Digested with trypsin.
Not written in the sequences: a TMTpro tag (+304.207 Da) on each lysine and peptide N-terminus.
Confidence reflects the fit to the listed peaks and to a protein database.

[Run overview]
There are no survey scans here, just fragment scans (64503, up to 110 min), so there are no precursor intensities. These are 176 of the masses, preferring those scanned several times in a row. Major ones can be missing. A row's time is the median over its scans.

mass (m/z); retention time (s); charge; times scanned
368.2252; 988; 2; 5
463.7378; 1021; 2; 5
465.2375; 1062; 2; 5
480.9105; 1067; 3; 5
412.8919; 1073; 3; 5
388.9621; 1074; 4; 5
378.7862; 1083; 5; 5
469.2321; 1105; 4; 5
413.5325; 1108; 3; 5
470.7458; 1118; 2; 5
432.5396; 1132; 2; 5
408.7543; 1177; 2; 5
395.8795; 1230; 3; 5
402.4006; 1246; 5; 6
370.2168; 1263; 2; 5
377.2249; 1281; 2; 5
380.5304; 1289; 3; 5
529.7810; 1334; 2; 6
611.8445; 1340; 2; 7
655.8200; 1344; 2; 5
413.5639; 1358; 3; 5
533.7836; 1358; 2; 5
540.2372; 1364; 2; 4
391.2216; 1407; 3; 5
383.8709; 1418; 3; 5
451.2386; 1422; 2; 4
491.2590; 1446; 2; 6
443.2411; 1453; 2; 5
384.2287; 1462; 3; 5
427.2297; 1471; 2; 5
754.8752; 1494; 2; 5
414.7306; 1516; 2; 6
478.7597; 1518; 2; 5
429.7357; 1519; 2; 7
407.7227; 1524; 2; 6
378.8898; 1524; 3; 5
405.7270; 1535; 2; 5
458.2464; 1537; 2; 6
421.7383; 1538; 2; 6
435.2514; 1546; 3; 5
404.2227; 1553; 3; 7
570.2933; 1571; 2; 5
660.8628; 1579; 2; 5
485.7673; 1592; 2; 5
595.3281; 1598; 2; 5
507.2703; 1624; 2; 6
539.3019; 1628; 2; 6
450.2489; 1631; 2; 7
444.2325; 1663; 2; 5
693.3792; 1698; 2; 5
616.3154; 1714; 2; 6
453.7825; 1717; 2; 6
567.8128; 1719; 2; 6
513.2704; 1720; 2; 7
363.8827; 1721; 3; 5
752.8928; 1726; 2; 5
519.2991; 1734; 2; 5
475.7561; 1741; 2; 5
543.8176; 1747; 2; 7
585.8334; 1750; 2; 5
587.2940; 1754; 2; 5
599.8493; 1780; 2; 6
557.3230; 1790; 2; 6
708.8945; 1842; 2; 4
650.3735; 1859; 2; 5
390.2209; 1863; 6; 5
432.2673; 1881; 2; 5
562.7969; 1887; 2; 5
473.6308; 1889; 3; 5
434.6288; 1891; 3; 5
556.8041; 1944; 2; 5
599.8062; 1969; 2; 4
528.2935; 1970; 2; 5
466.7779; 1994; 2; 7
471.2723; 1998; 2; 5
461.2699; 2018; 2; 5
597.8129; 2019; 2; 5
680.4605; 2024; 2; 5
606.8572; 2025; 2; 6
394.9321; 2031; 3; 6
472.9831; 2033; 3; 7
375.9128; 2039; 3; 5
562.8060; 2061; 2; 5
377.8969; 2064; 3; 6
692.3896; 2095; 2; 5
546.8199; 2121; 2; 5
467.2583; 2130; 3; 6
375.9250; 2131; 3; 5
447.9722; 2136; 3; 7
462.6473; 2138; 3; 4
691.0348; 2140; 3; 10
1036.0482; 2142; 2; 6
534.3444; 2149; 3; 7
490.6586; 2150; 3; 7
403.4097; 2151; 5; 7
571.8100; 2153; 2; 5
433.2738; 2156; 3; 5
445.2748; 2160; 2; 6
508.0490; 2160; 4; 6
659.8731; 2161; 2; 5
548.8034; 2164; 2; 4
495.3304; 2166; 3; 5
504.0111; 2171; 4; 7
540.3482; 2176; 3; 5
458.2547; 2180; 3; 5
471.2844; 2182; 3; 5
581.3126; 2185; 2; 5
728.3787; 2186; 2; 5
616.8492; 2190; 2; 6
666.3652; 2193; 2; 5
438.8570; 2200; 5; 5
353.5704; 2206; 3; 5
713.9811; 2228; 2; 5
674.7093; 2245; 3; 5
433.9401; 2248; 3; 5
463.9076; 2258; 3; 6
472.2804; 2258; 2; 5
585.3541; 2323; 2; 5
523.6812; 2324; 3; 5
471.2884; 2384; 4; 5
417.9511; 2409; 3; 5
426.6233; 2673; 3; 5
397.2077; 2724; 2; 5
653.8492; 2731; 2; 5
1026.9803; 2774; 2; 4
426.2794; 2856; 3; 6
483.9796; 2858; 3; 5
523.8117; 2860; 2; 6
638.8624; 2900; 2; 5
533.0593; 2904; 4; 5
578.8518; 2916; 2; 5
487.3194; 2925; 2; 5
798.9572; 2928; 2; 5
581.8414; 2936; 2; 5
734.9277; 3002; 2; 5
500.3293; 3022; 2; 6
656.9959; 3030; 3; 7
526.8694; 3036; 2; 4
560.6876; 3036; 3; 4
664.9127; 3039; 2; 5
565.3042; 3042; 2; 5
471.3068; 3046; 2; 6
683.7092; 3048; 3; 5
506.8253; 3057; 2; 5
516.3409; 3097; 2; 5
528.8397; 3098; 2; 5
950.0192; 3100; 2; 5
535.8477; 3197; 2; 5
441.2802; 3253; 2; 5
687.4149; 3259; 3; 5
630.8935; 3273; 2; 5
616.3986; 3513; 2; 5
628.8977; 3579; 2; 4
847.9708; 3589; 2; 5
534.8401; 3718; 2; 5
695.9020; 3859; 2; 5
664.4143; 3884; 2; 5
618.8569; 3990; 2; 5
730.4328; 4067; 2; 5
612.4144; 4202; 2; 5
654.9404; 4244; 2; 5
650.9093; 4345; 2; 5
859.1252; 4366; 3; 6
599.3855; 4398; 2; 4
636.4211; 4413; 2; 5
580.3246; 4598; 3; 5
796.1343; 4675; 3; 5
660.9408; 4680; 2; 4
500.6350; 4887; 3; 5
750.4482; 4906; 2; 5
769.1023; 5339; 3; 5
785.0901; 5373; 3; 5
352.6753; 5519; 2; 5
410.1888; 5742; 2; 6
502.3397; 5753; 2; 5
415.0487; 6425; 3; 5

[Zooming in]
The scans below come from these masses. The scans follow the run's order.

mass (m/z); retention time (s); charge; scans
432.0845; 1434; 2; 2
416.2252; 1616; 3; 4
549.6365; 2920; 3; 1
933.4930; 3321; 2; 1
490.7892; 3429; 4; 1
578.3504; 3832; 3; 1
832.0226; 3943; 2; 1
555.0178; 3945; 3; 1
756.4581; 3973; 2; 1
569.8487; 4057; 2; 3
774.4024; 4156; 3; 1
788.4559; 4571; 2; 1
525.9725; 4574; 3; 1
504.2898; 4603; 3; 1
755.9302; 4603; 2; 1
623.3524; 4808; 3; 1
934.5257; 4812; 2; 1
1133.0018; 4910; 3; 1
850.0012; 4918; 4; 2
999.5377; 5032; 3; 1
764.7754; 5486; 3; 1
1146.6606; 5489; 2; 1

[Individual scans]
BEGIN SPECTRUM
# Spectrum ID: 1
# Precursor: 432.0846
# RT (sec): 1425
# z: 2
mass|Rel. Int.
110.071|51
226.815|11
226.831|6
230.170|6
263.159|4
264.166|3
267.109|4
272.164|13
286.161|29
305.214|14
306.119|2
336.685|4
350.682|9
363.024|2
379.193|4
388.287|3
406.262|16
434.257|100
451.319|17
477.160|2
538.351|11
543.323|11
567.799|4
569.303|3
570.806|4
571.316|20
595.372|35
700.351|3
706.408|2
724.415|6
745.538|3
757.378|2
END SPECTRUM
Peak assignments: -
Assignment: none found

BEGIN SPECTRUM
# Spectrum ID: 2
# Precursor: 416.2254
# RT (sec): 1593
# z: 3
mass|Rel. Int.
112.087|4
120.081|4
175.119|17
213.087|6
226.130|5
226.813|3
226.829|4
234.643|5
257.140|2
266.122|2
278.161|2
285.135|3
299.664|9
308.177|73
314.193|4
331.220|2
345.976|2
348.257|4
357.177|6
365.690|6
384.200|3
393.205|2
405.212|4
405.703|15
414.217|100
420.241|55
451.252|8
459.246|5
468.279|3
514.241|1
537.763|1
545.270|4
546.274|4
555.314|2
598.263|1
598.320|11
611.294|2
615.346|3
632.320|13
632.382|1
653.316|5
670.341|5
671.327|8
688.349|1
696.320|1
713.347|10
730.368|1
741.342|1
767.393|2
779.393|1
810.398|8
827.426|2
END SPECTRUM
Peak assignments: 175.119 y1 +R, 331.220 y2 +R, 468.279 y3 +H, 234.643 y3++, 615.346 y4 +F, 308.177 y4++, 730.368 y5 +D, 365.690 y5++, 827.426 y6 +P, 414.217 y6++, 420.241 b1 +D, 632.320 b3 +PD, 779.393 b4 +F, 314.193 y2-NH3, 451.252 y3-NH3, 226.130 y3-NH3++, 598.320 y4-NH3, 299.664 y4-NH3++, 713.347 y5-NH3, 357.177 y5-NH3++, 810.398 y6-NH3, 405.212 y6-H2O++, 405.703 y6-NH3++, 213.087 internal-PD, 257.140 internal-FH-CO, 285.135 internal-FH, 653.316 internal-PDFHR, 112.087 imm. R-NH3, 120.081 imm. F
Assignment: DPDFHRR, high

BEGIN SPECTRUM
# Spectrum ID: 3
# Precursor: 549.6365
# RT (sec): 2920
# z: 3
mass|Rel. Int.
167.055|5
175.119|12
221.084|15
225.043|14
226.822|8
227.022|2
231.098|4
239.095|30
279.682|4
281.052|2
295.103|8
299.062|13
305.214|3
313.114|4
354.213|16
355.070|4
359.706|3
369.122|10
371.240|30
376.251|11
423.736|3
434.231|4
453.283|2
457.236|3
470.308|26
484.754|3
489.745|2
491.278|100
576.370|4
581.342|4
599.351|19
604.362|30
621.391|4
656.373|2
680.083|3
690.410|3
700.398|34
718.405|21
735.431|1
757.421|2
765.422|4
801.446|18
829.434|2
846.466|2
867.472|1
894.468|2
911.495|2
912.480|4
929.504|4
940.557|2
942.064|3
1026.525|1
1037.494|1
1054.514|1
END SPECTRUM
Peak assignments: 175.119 y1 +R, 371.240 y3 +PV, 470.308 y4 +V, 599.351 y5 +E, 700.398 y6 +T, 801.446 y7 +T, 929.504 y8 +Q, 376.251 b1 +A, 491.278 b2 +D, 604.362 b3 +I, 718.405 b4 +N, 846.466 b5 +Q, 354.213 y3-NH3, 453.283 y4-NH3, 581.342 y5-H2O, 911.495 y8-H2O, 912.480 y8-NH3, 1026.525 y9-NH3, 829.434 b5-NH3, 576.370 a3, 690.410 a4, 231.098 internal-TE, 305.214 whole tag
Assignment: ADINQTTEVPVR, high

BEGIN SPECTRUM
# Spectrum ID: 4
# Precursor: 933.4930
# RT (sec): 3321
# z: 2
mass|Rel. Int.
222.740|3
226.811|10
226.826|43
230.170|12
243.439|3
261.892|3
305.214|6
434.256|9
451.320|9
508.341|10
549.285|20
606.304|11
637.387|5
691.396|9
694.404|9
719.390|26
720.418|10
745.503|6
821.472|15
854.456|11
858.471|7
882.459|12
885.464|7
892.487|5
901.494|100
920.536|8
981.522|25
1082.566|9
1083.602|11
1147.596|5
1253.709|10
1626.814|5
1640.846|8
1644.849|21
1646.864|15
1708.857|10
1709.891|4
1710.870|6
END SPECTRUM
Peak assignments: 451.320 y1 +K, 508.341 y2 +G, 637.387 y3 +E, 885.464 y5 +TM[Oxidation], 1147.596 y7 +YV, 434.256 b1 +E, 549.285 b2 +D, 606.304 b3 +G, 719.390 b4 +I, 882.459 b5 +Y, 981.522 b6 +V, 1082.566 b7 +T, 720.418 y4-CH4SO, 821.472 y5-CH4SO, 920.536 y6-CH4SO, 1083.602 y7-CH4SO, 1253.709 y9-CH4SO, 691.396 a4, 854.456 a5, 901.494 precursor-CH4SO++, 305.214 whole tag
Assignment: EDGIYVTM[Oxidation]EGK, high

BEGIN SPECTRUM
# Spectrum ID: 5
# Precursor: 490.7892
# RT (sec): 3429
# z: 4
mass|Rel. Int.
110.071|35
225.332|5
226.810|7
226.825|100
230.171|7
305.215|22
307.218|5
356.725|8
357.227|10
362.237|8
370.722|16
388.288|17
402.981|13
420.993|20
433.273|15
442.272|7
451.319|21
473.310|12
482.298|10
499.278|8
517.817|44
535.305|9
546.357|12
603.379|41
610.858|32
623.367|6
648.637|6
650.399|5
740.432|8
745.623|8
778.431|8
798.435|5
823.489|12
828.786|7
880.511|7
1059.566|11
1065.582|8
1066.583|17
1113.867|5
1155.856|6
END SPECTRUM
Peak assignments: 451.319 y1 +K, 623.367 y3 +DG, 482.298 y6++ +AIR, 517.817 y7++ +A, 610.858 y8++ +W, 362.237 b1 +G, 433.273 b2 +A, 546.357 b3 +L, 603.379 b4 +G, 740.432 b5 +H, 370.722 b5++, 499.278 b7++ +WA, 110.071 imm. H, 305.215 whole tag
Assignment: GALGHWAAIRDGK, high

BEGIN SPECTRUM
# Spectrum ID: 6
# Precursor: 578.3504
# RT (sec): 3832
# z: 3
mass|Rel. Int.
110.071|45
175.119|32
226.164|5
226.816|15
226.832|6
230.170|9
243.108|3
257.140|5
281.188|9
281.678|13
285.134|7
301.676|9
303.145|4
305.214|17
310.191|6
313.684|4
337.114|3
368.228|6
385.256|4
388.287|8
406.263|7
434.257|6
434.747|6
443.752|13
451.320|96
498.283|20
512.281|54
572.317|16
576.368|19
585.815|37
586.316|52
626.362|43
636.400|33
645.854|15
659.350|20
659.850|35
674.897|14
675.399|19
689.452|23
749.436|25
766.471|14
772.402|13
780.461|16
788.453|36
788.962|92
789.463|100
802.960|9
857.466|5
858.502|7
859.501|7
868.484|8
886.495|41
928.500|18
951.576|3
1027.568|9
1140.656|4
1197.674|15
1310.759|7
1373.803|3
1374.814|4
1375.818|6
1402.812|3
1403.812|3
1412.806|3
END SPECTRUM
Peak assignments: 175.119 y1 +R, 385.256 y3 +PL, 626.362 y6 +PGS, 313.684 y6++, 406.263 b1 +T, 576.368 b3 +IG, 689.452 b4 +L, 951.576 b6 +VY, 674.897 b10++, 368.228 y3-NH3, 512.281 y5-NH3, 928.500 y8-NH3, 1027.568 y9-NH3, 1140.656 y10-NH3, 1197.674 y11-NH3, 1310.759 y12-NH3, 305.214 whole tag, 675.399 b10++ M+1
Assignment: TIGLVYRPGSPLR, high

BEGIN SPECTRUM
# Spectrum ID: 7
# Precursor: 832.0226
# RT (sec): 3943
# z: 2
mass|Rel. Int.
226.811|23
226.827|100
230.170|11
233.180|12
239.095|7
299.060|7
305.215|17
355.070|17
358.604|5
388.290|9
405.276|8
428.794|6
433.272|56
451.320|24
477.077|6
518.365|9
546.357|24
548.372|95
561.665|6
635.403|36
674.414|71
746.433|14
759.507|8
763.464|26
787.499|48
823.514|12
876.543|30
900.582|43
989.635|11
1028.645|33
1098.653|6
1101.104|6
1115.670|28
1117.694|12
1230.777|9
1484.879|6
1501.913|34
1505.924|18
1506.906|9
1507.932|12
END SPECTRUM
Peak assignments: 451.320 y1 +K, 548.372 y2 +P, 635.403 y3 +S, 763.464 y4 +Q, 876.543 y5 +L, 989.635 y6 +I, 1117.694 y7 +Q, 1230.777 y8 +I, 433.272 b1 +Q, 546.357 b2 +I, 674.414 b3 +Q, 787.499 b4 +I, 900.582 b5 +L, 1028.645 b6 +Q, 1115.670 b7 +S, 746.433 y4-NH3, 1098.653 b7-NH3, 405.276 a1, 518.365 a2, 759.507 a4, 823.514 precursor-NH3++, 305.215 whole tag
Assignment: QIQILQSPK, high

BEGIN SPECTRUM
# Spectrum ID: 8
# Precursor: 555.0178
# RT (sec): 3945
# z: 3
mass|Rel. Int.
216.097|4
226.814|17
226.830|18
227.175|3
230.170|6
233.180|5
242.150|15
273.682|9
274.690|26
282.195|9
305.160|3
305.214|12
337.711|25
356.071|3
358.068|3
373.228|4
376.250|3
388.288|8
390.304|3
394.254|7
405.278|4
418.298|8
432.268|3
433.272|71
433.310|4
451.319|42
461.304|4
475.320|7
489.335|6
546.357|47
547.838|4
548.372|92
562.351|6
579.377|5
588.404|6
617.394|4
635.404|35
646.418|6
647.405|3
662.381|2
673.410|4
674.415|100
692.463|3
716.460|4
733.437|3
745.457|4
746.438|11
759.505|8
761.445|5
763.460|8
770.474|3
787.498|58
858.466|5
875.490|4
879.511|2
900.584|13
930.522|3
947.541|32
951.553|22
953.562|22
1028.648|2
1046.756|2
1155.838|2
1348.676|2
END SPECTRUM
The same neutral mass as scan 7, in a different charge state and at about the same time. Shared peaks include that scan's b3, b4, b5, b6, y1, y2, y3 and y4.
Peak assignments: 451.319 y1 +K, 548.372 y2 +P, 274.690 y2++, 635.404 y3 +S, 763.460 y4 +Q, 433.272 b1 +Q, 546.357 b2 +I, 674.415 b3 +Q, 787.498 b4 +I, 900.584 b5 +L, 1028.648 b6 +Q, 433.310 y1-H2O, 617.394 y3-H2O, 745.457 y4-H2O, 746.438 y4-NH3, 373.228 y4-H2O++, 770.474 b4-NH3, 405.278 a1, 646.418 a3, 759.505 a4, 216.097 internal-QS, 227.175 internal-IL, 242.150 internal-IQ, 305.214 whole tag
Assignment: QIQILQSPK, high

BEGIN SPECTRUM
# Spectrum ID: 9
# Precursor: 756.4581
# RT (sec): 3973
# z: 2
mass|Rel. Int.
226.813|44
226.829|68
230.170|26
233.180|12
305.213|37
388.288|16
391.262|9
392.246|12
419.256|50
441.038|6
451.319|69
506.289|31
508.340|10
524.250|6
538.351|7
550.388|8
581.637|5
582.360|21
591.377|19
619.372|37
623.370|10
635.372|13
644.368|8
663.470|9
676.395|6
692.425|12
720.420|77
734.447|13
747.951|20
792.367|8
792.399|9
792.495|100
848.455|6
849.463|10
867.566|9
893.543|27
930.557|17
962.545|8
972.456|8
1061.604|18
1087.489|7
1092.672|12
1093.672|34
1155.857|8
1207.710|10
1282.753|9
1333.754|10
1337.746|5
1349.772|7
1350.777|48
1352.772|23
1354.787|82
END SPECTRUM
Peak assignments: 451.319 y1 +K, 582.360 y2 +M, 792.495 y4 +PL, 893.543 y5 +T, 392.246 b1 +S, 506.289 b2 +N, 619.372 b3 +L, 720.420 b4 +T, 930.557 b6 +PL, 1061.604 b7 +M, 591.377 a3, 692.425 a4, 747.951 precursor-NH3++, 305.213 whole tag
Assignment: SNLTPLMK, high

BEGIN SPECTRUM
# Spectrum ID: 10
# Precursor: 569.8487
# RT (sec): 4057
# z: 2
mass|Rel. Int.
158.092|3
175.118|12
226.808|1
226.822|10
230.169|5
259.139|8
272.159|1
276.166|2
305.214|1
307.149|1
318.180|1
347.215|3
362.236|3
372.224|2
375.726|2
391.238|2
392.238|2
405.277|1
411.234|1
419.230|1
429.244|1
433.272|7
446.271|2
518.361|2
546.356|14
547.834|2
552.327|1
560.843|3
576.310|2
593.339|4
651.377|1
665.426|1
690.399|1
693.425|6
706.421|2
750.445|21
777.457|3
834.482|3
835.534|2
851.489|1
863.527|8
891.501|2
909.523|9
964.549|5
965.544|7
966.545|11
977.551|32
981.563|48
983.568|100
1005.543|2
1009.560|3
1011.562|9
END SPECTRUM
Peak assignments: 175.118 y1 +R, 276.166 y2 +T, 446.271 y4 +GL, 593.339 y5 +F, 706.421 y6 +I, 777.457 y7 +A, 362.236 b1 +G, 433.272 b2 +A, 546.356 b3 +I, 693.425 b4 +F, 750.445 b5 +G, 863.527 b6 +L, 158.092 y1-NH3, 259.139 y2-NH3, 372.224 y3-NH3, 429.244 y4-NH3, 576.310 y5-NH3, 405.277 a2, 518.361 a3, 665.426 a4, 835.534 a6, 560.843 precursor-H2O++, 272.159 internal-GLT, 318.180 internal-IFG, 419.230 internal-FGLT, 305.214 whole tag
Assignment: GAIFGLTR, high

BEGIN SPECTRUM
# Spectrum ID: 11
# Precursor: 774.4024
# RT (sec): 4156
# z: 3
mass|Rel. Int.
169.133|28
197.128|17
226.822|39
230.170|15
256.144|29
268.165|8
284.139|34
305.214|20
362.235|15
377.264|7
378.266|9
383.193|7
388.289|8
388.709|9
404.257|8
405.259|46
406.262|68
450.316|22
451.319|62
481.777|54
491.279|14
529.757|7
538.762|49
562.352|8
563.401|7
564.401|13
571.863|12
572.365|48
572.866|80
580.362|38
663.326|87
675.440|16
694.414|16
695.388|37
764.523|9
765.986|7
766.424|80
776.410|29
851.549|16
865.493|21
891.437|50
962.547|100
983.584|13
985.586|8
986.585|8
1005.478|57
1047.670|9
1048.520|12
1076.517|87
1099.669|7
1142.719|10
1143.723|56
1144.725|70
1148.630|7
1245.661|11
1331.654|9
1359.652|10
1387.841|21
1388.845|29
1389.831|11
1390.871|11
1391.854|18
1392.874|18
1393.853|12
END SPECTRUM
Peak assignments: 451.319 y1 +K, 580.362 y2 +E, 695.388 y3 +D, 766.424 y4 +A, 865.493 y5 +V, 962.547 y6 +P, 481.777 y6++, 1148.630 y7 +W, 362.235 b1 +G, 491.279 b2 +E, 663.326 b4 +GD, 776.410 b5 +I, 891.437 b6 +D, 1005.478 b7 +N, 1076.517 b8 +A, 1359.652 b10 +PW, 562.352 y2-H2O, 1048.520 a8, 1331.654 a10, 169.133 internal-PV-CO, 197.128 internal-PV, 256.144 internal-PW-CO, 268.165 internal-PVA, 284.139 internal-PW, 383.193 internal-PVAD, 305.214 whole tag
Assignment: GEGDIDNAPWPVADEK, high

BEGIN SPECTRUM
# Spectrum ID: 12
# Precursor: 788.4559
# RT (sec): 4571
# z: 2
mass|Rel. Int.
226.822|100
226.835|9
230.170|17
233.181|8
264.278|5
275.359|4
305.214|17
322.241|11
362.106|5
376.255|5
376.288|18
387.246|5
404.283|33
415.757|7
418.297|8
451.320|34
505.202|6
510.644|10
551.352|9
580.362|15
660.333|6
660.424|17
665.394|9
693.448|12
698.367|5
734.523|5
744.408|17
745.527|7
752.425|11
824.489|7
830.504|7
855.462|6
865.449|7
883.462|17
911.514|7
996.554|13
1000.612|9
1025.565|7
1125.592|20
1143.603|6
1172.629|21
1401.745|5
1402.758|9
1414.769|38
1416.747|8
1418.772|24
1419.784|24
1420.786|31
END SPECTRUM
Peak assignments: 451.320 y1 +K, 580.362 y2 +E, 693.448 y3 +L, 824.489 y4 +M, 911.514 y5 +S, 1025.565 y6 +N, 1172.629 y7 +F, 404.283 b1 +V, 551.352 b2 +F, 665.394 b3 +N, 752.425 b4 +S, 883.462 b5 +M, 996.554 b6 +L, 1125.592 b7 +E, 865.449 b5-H2O, 376.288 a1, 305.214 whole tag
Assignment: VFNSMLEK, high

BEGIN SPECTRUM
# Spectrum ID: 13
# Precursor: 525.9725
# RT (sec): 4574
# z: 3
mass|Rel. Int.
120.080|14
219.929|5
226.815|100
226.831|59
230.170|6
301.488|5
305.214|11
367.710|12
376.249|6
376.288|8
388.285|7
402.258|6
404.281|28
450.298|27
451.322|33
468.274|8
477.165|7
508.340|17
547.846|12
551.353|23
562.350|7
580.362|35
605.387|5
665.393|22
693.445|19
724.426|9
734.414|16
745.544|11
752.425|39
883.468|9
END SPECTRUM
The same neutral mass as scan 12, in a different charge state and at about the same time. Shared peaks include that scan's b1, b2, b3, b4, b5, y1, y2 and y3.
Peak assignments: 451.322 y1 +K, 580.362 y2 +E, 693.445 y3 +L, 404.281 b1 +V, 551.353 b2 +F, 665.393 b3 +N, 752.425 b4 +S, 883.468 b5 +M, 562.350 y2-H2O, 734.414 b4-H2O, 376.288 a1, 724.426 a4, 120.080 imm. F, 305.214 whole tag
Assignment: VFNSMLEK, high

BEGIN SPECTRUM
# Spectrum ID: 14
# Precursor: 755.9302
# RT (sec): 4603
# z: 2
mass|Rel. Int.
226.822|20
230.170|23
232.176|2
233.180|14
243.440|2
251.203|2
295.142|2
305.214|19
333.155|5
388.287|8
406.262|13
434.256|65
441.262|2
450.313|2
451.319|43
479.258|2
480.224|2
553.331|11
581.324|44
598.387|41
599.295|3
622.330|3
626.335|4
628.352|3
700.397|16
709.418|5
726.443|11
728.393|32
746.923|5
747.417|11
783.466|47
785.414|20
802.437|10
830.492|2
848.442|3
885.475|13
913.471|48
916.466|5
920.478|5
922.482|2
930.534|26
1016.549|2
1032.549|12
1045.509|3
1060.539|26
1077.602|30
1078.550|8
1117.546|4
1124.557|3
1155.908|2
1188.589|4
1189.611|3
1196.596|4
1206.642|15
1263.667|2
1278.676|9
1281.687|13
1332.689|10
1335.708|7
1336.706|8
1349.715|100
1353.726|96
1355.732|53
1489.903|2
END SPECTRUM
Peak assignments: 451.319 y1 +K, 598.387 y2 +F, 726.443 y3 +Q, 783.466 y4 +G, 930.534 y5 +F, 1077.602 y6 +F, 434.256 b1 +E, 581.324 b2 +F, 728.393 b3 +F, 785.414 b4 +G, 913.471 b5 +Q, 1060.539 b6 +F, 709.418 y3-NH3, 406.262 a1, 553.331 a2, 700.397 a3, 885.475 a5, 1032.549 a6, 746.923 precursor-H2O++, 747.417 precursor-NH3++, 295.142 internal-FF, 333.155 internal-FGQ, 480.224 internal-FFGQ, 305.214 whole tag
Assignment: EFFGQFK, high

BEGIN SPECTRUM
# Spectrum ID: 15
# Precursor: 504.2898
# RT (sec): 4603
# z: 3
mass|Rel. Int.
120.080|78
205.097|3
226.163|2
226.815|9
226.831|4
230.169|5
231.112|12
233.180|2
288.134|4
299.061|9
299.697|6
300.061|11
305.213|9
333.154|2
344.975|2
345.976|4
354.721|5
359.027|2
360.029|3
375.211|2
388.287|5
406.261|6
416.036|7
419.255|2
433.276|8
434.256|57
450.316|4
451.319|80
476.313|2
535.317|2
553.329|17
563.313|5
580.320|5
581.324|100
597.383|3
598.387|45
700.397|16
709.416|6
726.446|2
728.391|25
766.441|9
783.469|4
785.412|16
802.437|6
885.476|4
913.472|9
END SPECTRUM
Same neutral mass as scan 14, at another charge and at about the same time. The peaks in common include that scan's b2, b3, b4, b5, y1, y2, y3 and y4.
Peak assignments: 451.319 y1 +K, 226.163 y1++, 598.387 y2 +F, 299.697 y2++, 726.446 y3 +Q, 783.469 y4 +G, 434.256 b1 +E, 581.324 b2 +F, 728.391 b3 +F, 785.412 b4 +G, 913.472 b5 +Q, 709.416 y3-NH3, 766.441 y4-NH3, 563.313 b2-H2O, 406.261 a1, 553.329 a2, 700.397 a3, 885.476 a5, 205.097 internal-FG, 333.154 internal-FGQ, 120.080 imm. F, 305.213 whole tag
Assignment: EFFGQFK, high

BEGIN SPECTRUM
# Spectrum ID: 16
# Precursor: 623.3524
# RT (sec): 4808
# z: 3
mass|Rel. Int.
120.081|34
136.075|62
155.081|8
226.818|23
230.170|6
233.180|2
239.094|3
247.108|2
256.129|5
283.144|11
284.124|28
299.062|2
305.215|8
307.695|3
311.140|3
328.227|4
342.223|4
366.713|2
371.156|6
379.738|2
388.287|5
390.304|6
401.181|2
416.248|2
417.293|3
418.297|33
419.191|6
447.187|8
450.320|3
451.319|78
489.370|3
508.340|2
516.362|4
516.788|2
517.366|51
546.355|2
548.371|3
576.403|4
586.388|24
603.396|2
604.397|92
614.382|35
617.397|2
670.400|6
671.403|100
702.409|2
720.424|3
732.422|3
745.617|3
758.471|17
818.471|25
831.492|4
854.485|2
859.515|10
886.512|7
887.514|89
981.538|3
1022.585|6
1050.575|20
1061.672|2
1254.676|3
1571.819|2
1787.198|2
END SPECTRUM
Peak assignments: 451.319 y1 +K, 614.382 y2 +Y, 307.695 y2++, 671.403 y3 +G, 818.471 y4 +F, 981.538 y5 +Y, 418.297 b1 +L, 517.366 b2 +V, 604.397 b3 +S, 758.471 b5 +PG, 887.514 b6 +E, 1050.575 b7 +Y, 1254.676 b9 +FG, 586.388 b3-H2O, 390.304 a1, 489.370 a2, 576.403 a3, 859.515 a6, 1022.585 a7, 155.081 internal-PG, 283.144 internal-YF-CO, 284.124 internal-PGE, 311.140 internal-YF, 371.156 internal-SPGE, 447.187 internal-PGEY, 120.081 imm. F, 136.075 imm. Y, 305.215 whole tag
Assignment: LVSPGEYFGYK, high

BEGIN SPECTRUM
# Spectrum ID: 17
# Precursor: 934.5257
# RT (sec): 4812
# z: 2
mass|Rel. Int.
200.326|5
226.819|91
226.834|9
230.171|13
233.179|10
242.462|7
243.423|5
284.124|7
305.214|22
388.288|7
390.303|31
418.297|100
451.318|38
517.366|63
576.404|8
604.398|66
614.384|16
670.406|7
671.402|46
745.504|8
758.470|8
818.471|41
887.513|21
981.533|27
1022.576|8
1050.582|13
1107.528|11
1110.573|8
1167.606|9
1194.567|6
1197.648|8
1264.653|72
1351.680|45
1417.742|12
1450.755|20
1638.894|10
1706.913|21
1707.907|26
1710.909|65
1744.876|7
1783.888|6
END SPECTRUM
Same neutral mass as scan 16, in a different charge state and at about the same time. Recurring here: scan 16's b5, b6, b7, y1, y2, y3, y4 and y5.
Peak assignments: 451.318 y1 +K, 614.384 y2 +Y, 671.402 y3 +G, 818.471 y4 +F, 981.533 y5 +Y, 1110.573 y6 +E, 1167.606 y7 +G, 1264.653 y8 +P, 1351.680 y9 +S, 1450.755 y10 +V, 418.297 b1 +L, 517.366 b2 +V, 604.398 b3 +S, 758.470 b5 +PG, 887.513 b6 +E, 1050.582 b7 +Y, 1197.648 b8 +F, 1417.742 b10 +GY, 390.303 a1, 576.404 a3, 1022.576 a7, 284.124 internal-PGE, 305.214 whole tag
Assignment: LVSPGEYFGYK, high

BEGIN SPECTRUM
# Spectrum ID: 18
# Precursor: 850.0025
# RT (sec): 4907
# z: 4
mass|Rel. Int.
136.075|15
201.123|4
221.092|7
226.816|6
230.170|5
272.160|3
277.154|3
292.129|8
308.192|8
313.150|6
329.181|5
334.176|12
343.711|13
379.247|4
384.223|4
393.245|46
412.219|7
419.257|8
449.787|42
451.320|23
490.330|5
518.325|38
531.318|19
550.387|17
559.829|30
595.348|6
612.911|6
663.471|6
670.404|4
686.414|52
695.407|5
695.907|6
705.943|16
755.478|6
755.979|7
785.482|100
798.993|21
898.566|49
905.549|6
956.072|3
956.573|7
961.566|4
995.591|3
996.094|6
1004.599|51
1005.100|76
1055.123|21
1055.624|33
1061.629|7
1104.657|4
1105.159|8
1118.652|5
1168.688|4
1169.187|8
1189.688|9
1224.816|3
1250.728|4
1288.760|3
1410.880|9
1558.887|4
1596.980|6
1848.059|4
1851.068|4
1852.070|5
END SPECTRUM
Peak assignments: 451.320 y1 +K, 550.387 y2 +V, 663.471 y3 +I, 1224.816 y5 +KE, 612.911 y5++, 1410.880 y7 +GE, 705.943 y7++, 755.478 y8++ +V, 1596.980 y9 +S, 798.993 y9++, 905.549 y11++ +NV, 956.072 y12++ +T, 1004.599 y13++ +P, 1055.123 y14++ +T, 1104.657 y15++ +V, 1168.688 y17++ +GA, 419.257 b1 +N, 518.325 b2 +V, 686.414 b4 +PA, 785.482 b5 +V, 898.566 b6 +I, 1061.629 b7 +Y, 1118.652 b8 +G, 1189.688 b9 +A, 1288.760 b10 +V, 995.591 y13-H2O++, 996.094 y13-NH3++, 490.330 a2, 201.123 internal-VT, 221.092 internal-YG, 272.160 internal-AVT, 277.154 internal-IY, 292.129 internal-YGA, 313.150 internal-PTN, 329.181 internal-GAVT, 334.176 internal-IYG, 412.219 internal-PTNV, 136.075 imm. Y, 755.979 y8++ M+1, 1005.100 y13++ M+1, 1055.624 y14++ M+1, 1105.159 y15++ M+1, 1169.187 y17++ M+1
Assignment: NVPAVIYGAVTPTNVSVGEKEIVK, high

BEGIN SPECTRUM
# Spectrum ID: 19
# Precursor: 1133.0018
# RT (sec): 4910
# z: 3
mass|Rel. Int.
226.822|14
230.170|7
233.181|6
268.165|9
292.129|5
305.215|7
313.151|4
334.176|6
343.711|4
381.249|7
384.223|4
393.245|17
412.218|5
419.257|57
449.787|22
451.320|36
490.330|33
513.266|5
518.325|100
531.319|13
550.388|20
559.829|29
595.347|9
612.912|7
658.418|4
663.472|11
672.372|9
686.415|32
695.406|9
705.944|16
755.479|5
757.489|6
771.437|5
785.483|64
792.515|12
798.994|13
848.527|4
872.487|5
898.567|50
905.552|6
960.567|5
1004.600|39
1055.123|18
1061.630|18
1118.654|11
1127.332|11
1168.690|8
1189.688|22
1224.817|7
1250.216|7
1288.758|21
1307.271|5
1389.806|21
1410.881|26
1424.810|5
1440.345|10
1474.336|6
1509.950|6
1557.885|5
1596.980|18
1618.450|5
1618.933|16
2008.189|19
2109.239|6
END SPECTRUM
The same neutral mass as scan 18, in a different charge state and at about the same time. The peaks in common include that scan's y7++, y8++, y9, y9++, y11++, y13++, y14++ and y17++.
Peak assignments: 451.320 y1 +K, 550.388 y2 +V, 663.472 y3 +I, 792.515 y4 +E, 1224.817 y5 +K, 612.912 y5++, 1410.881 y7 +GE, 705.944 y7++, 1509.950 y8 +V, 755.479 y8++, 1596.980 y9 +S, 798.994 y9++, 848.527 y10++ +V, 905.552 y11++ +N, 2008.189 y13 +PT, 1004.600 y13++, 2109.239 y14 +T, 1055.123 y14++, 1168.690 y17++ +GAV, 1250.216 y18++ +Y, 1440.345 y22++, 960.567 y22+++, 419.257 b1 +N, 518.325 b2 +V, 686.415 b4 +PA, 785.483 b5 +V, 898.567 b6 +I, 1061.630 b7 +Y, 1118.654 b8 +G, 1189.688 b9 +A, 1288.758 b10 +V, 1389.806 b11 +T, 490.330 a2, 658.418 a4, 757.489 a5, 1127.332 precursor-NH3+++, 268.165 internal-VPA, 292.129 internal-YGA, 313.151 internal-PTN, 334.176 internal-IYG, 381.249 internal-PAVI, 412.218 internal-PTNV, 305.215 whole tag
Assignment: NVPAVIYGAVTPTNVSVGEKEIVK, high

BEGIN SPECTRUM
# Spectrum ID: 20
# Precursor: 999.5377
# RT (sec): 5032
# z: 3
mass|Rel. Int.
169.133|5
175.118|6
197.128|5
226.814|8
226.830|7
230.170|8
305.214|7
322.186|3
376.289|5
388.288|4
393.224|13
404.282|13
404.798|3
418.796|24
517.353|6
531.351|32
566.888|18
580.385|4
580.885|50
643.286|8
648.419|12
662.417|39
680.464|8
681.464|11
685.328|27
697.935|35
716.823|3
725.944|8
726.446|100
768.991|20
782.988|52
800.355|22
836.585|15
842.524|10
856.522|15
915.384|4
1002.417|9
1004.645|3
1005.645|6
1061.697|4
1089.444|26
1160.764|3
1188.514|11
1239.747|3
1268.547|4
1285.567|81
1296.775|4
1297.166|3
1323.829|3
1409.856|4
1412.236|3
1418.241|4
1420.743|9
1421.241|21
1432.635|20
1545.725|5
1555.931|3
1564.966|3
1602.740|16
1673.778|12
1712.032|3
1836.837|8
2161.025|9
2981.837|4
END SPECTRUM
Peak assignments: 175.118 y1 +R, 322.186 y2 +F, 393.224 y3 +A, 685.328 y5 +YE, 800.355 y6 +D, 915.384 y7 +D, 1002.417 y8 +S, 1089.444 y9 +S, 1188.514 y10 +V, 1285.567 y11 +P, 643.286 y11++, 1432.635 y12 +F, 716.823 y12++, 1545.725 y13 +L, 1602.740 y14 +G, 1673.778 y15 +A, 1836.837 y16 +Y, 2161.025 y19 +PQV, 1297.166 y20++ +K, 404.282 b1 +V, 836.585 b2 +K, 418.796 b2++, 1061.697 b4 +PQ, 531.351 b4++, 1160.764 b5 +V, 580.885 b5++, 1323.829 b6 +Y, 662.417 b6++, 697.935 b7++ +A, 726.446 b8++ +G, 1564.966 b9 +L, 782.988 b9++, 1712.032 b10 +F, 856.522 b10++, 1268.547 y11-NH3, 376.289 a1, 169.133 internal-PV-CO, 197.128 internal-PV, 305.214 whole tag
Assignment: VKPQVYAGLFPVSSDDYEAFR, high

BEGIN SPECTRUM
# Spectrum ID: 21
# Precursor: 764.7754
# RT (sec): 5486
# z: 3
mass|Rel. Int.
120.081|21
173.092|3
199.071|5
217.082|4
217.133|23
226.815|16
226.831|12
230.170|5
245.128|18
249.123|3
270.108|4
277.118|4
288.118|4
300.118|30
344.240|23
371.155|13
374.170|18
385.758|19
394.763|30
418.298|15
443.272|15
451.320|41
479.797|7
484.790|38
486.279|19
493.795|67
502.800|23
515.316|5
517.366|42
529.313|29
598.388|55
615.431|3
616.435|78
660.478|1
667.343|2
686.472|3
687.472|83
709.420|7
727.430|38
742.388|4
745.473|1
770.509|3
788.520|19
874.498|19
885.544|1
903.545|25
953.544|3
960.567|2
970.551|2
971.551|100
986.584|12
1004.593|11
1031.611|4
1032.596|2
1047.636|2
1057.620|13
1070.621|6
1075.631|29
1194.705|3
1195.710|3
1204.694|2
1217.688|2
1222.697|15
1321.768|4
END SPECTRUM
Peak assignments: 451.320 y1 +K, 598.388 y2 +F, 727.430 y3 +E, 874.498 y4 +F, 971.551 y5 +P, 486.279 y5++, 1070.621 y6 +V, 1217.688 y7 +F, 418.298 b1 +L, 517.366 b2 +V, 616.435 b3 +V, 687.472 b4 +A, 788.520 b5 +T, 903.545 b6 +D, 1004.593 b7 +T, 1075.631 b8 +A, 1222.697 b9 +F, 1321.768 b10 +V, 709.420 y3-H2O, 953.544 y5-H2O, 770.509 b5-H2O, 885.544 b6-H2O, 986.584 b7-H2O, 1057.620 b8-H2O, 1204.694 b9-H2O, 1047.636 a8, 1194.705 a9, 173.092 internal-AT, 199.071 internal-TD-H2O, 217.082 internal-TD, 217.133 internal-PF-CO, 245.128 internal-PF, 249.123 internal-FE-CO, 270.108 internal-ATD-H2O, 277.118 internal-FE, 288.118 internal-ATD, 374.170 internal-PFE, 120.081 imm. F, 1195.710 a9 M+1
Assignment: LVVATDTAFVPFEFK, high

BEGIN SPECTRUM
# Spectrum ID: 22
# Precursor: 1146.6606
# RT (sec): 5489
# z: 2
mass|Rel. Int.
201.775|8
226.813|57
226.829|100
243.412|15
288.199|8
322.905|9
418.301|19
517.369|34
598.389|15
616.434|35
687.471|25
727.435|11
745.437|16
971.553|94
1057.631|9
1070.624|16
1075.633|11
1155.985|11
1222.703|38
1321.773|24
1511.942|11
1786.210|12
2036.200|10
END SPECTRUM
Same neutral mass as scan 21, in a different charge state and at about the same time. Recurring here: that scan's b4, b8, b9, b10, y2, y3, y5 and y6.
Peak assignments: 598.389 y2 +FK, 727.435 y3 +E, 971.553 y5 +PF, 1070.624 y6 +V, 418.301 b1 +L, 517.369 b2 +V, 616.434 b3 +V, 687.471 b4 +A, 1075.633 b8, 1222.703 b9 +F, 1321.773 b10 +V, 1057.631 b8-H2O
Assignment: LVVATDTAFVPFEFK, high

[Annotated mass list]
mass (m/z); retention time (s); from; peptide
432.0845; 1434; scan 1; unknown
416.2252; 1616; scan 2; DPDFHRR
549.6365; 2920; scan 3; ADINQTTEVPVR
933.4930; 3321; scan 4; EDGIYVTM[Oxidation]EGK
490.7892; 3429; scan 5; GALGHWAAIRDGK
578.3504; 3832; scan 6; TIGLVYRPGSPLR
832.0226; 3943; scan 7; QIQILQSPK
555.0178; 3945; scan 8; QIQILQSPK
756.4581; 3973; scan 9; SNLTPLMK
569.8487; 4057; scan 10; GAIFGLTR
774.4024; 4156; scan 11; GEGDIDNAPWPVADEK
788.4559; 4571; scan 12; VFNSMLEK
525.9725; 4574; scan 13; VFNSMLEK
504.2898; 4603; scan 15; EFFGQFK
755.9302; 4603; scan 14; EFFGQFK
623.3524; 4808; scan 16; LVSPGEYFGYK
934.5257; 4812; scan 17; LVSPGEYFGYK
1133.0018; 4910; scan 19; NVPAVIYGAVTPTNVSVGEKEIVK
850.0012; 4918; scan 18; NVPAVIYGAVTPTNVSVGEKEIVK
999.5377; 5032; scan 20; VKPQVYAGLFPVSSDDYEAFR
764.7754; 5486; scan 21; LVVATDTAFVPFEFK
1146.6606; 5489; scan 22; LVVATDTAFVPFEFK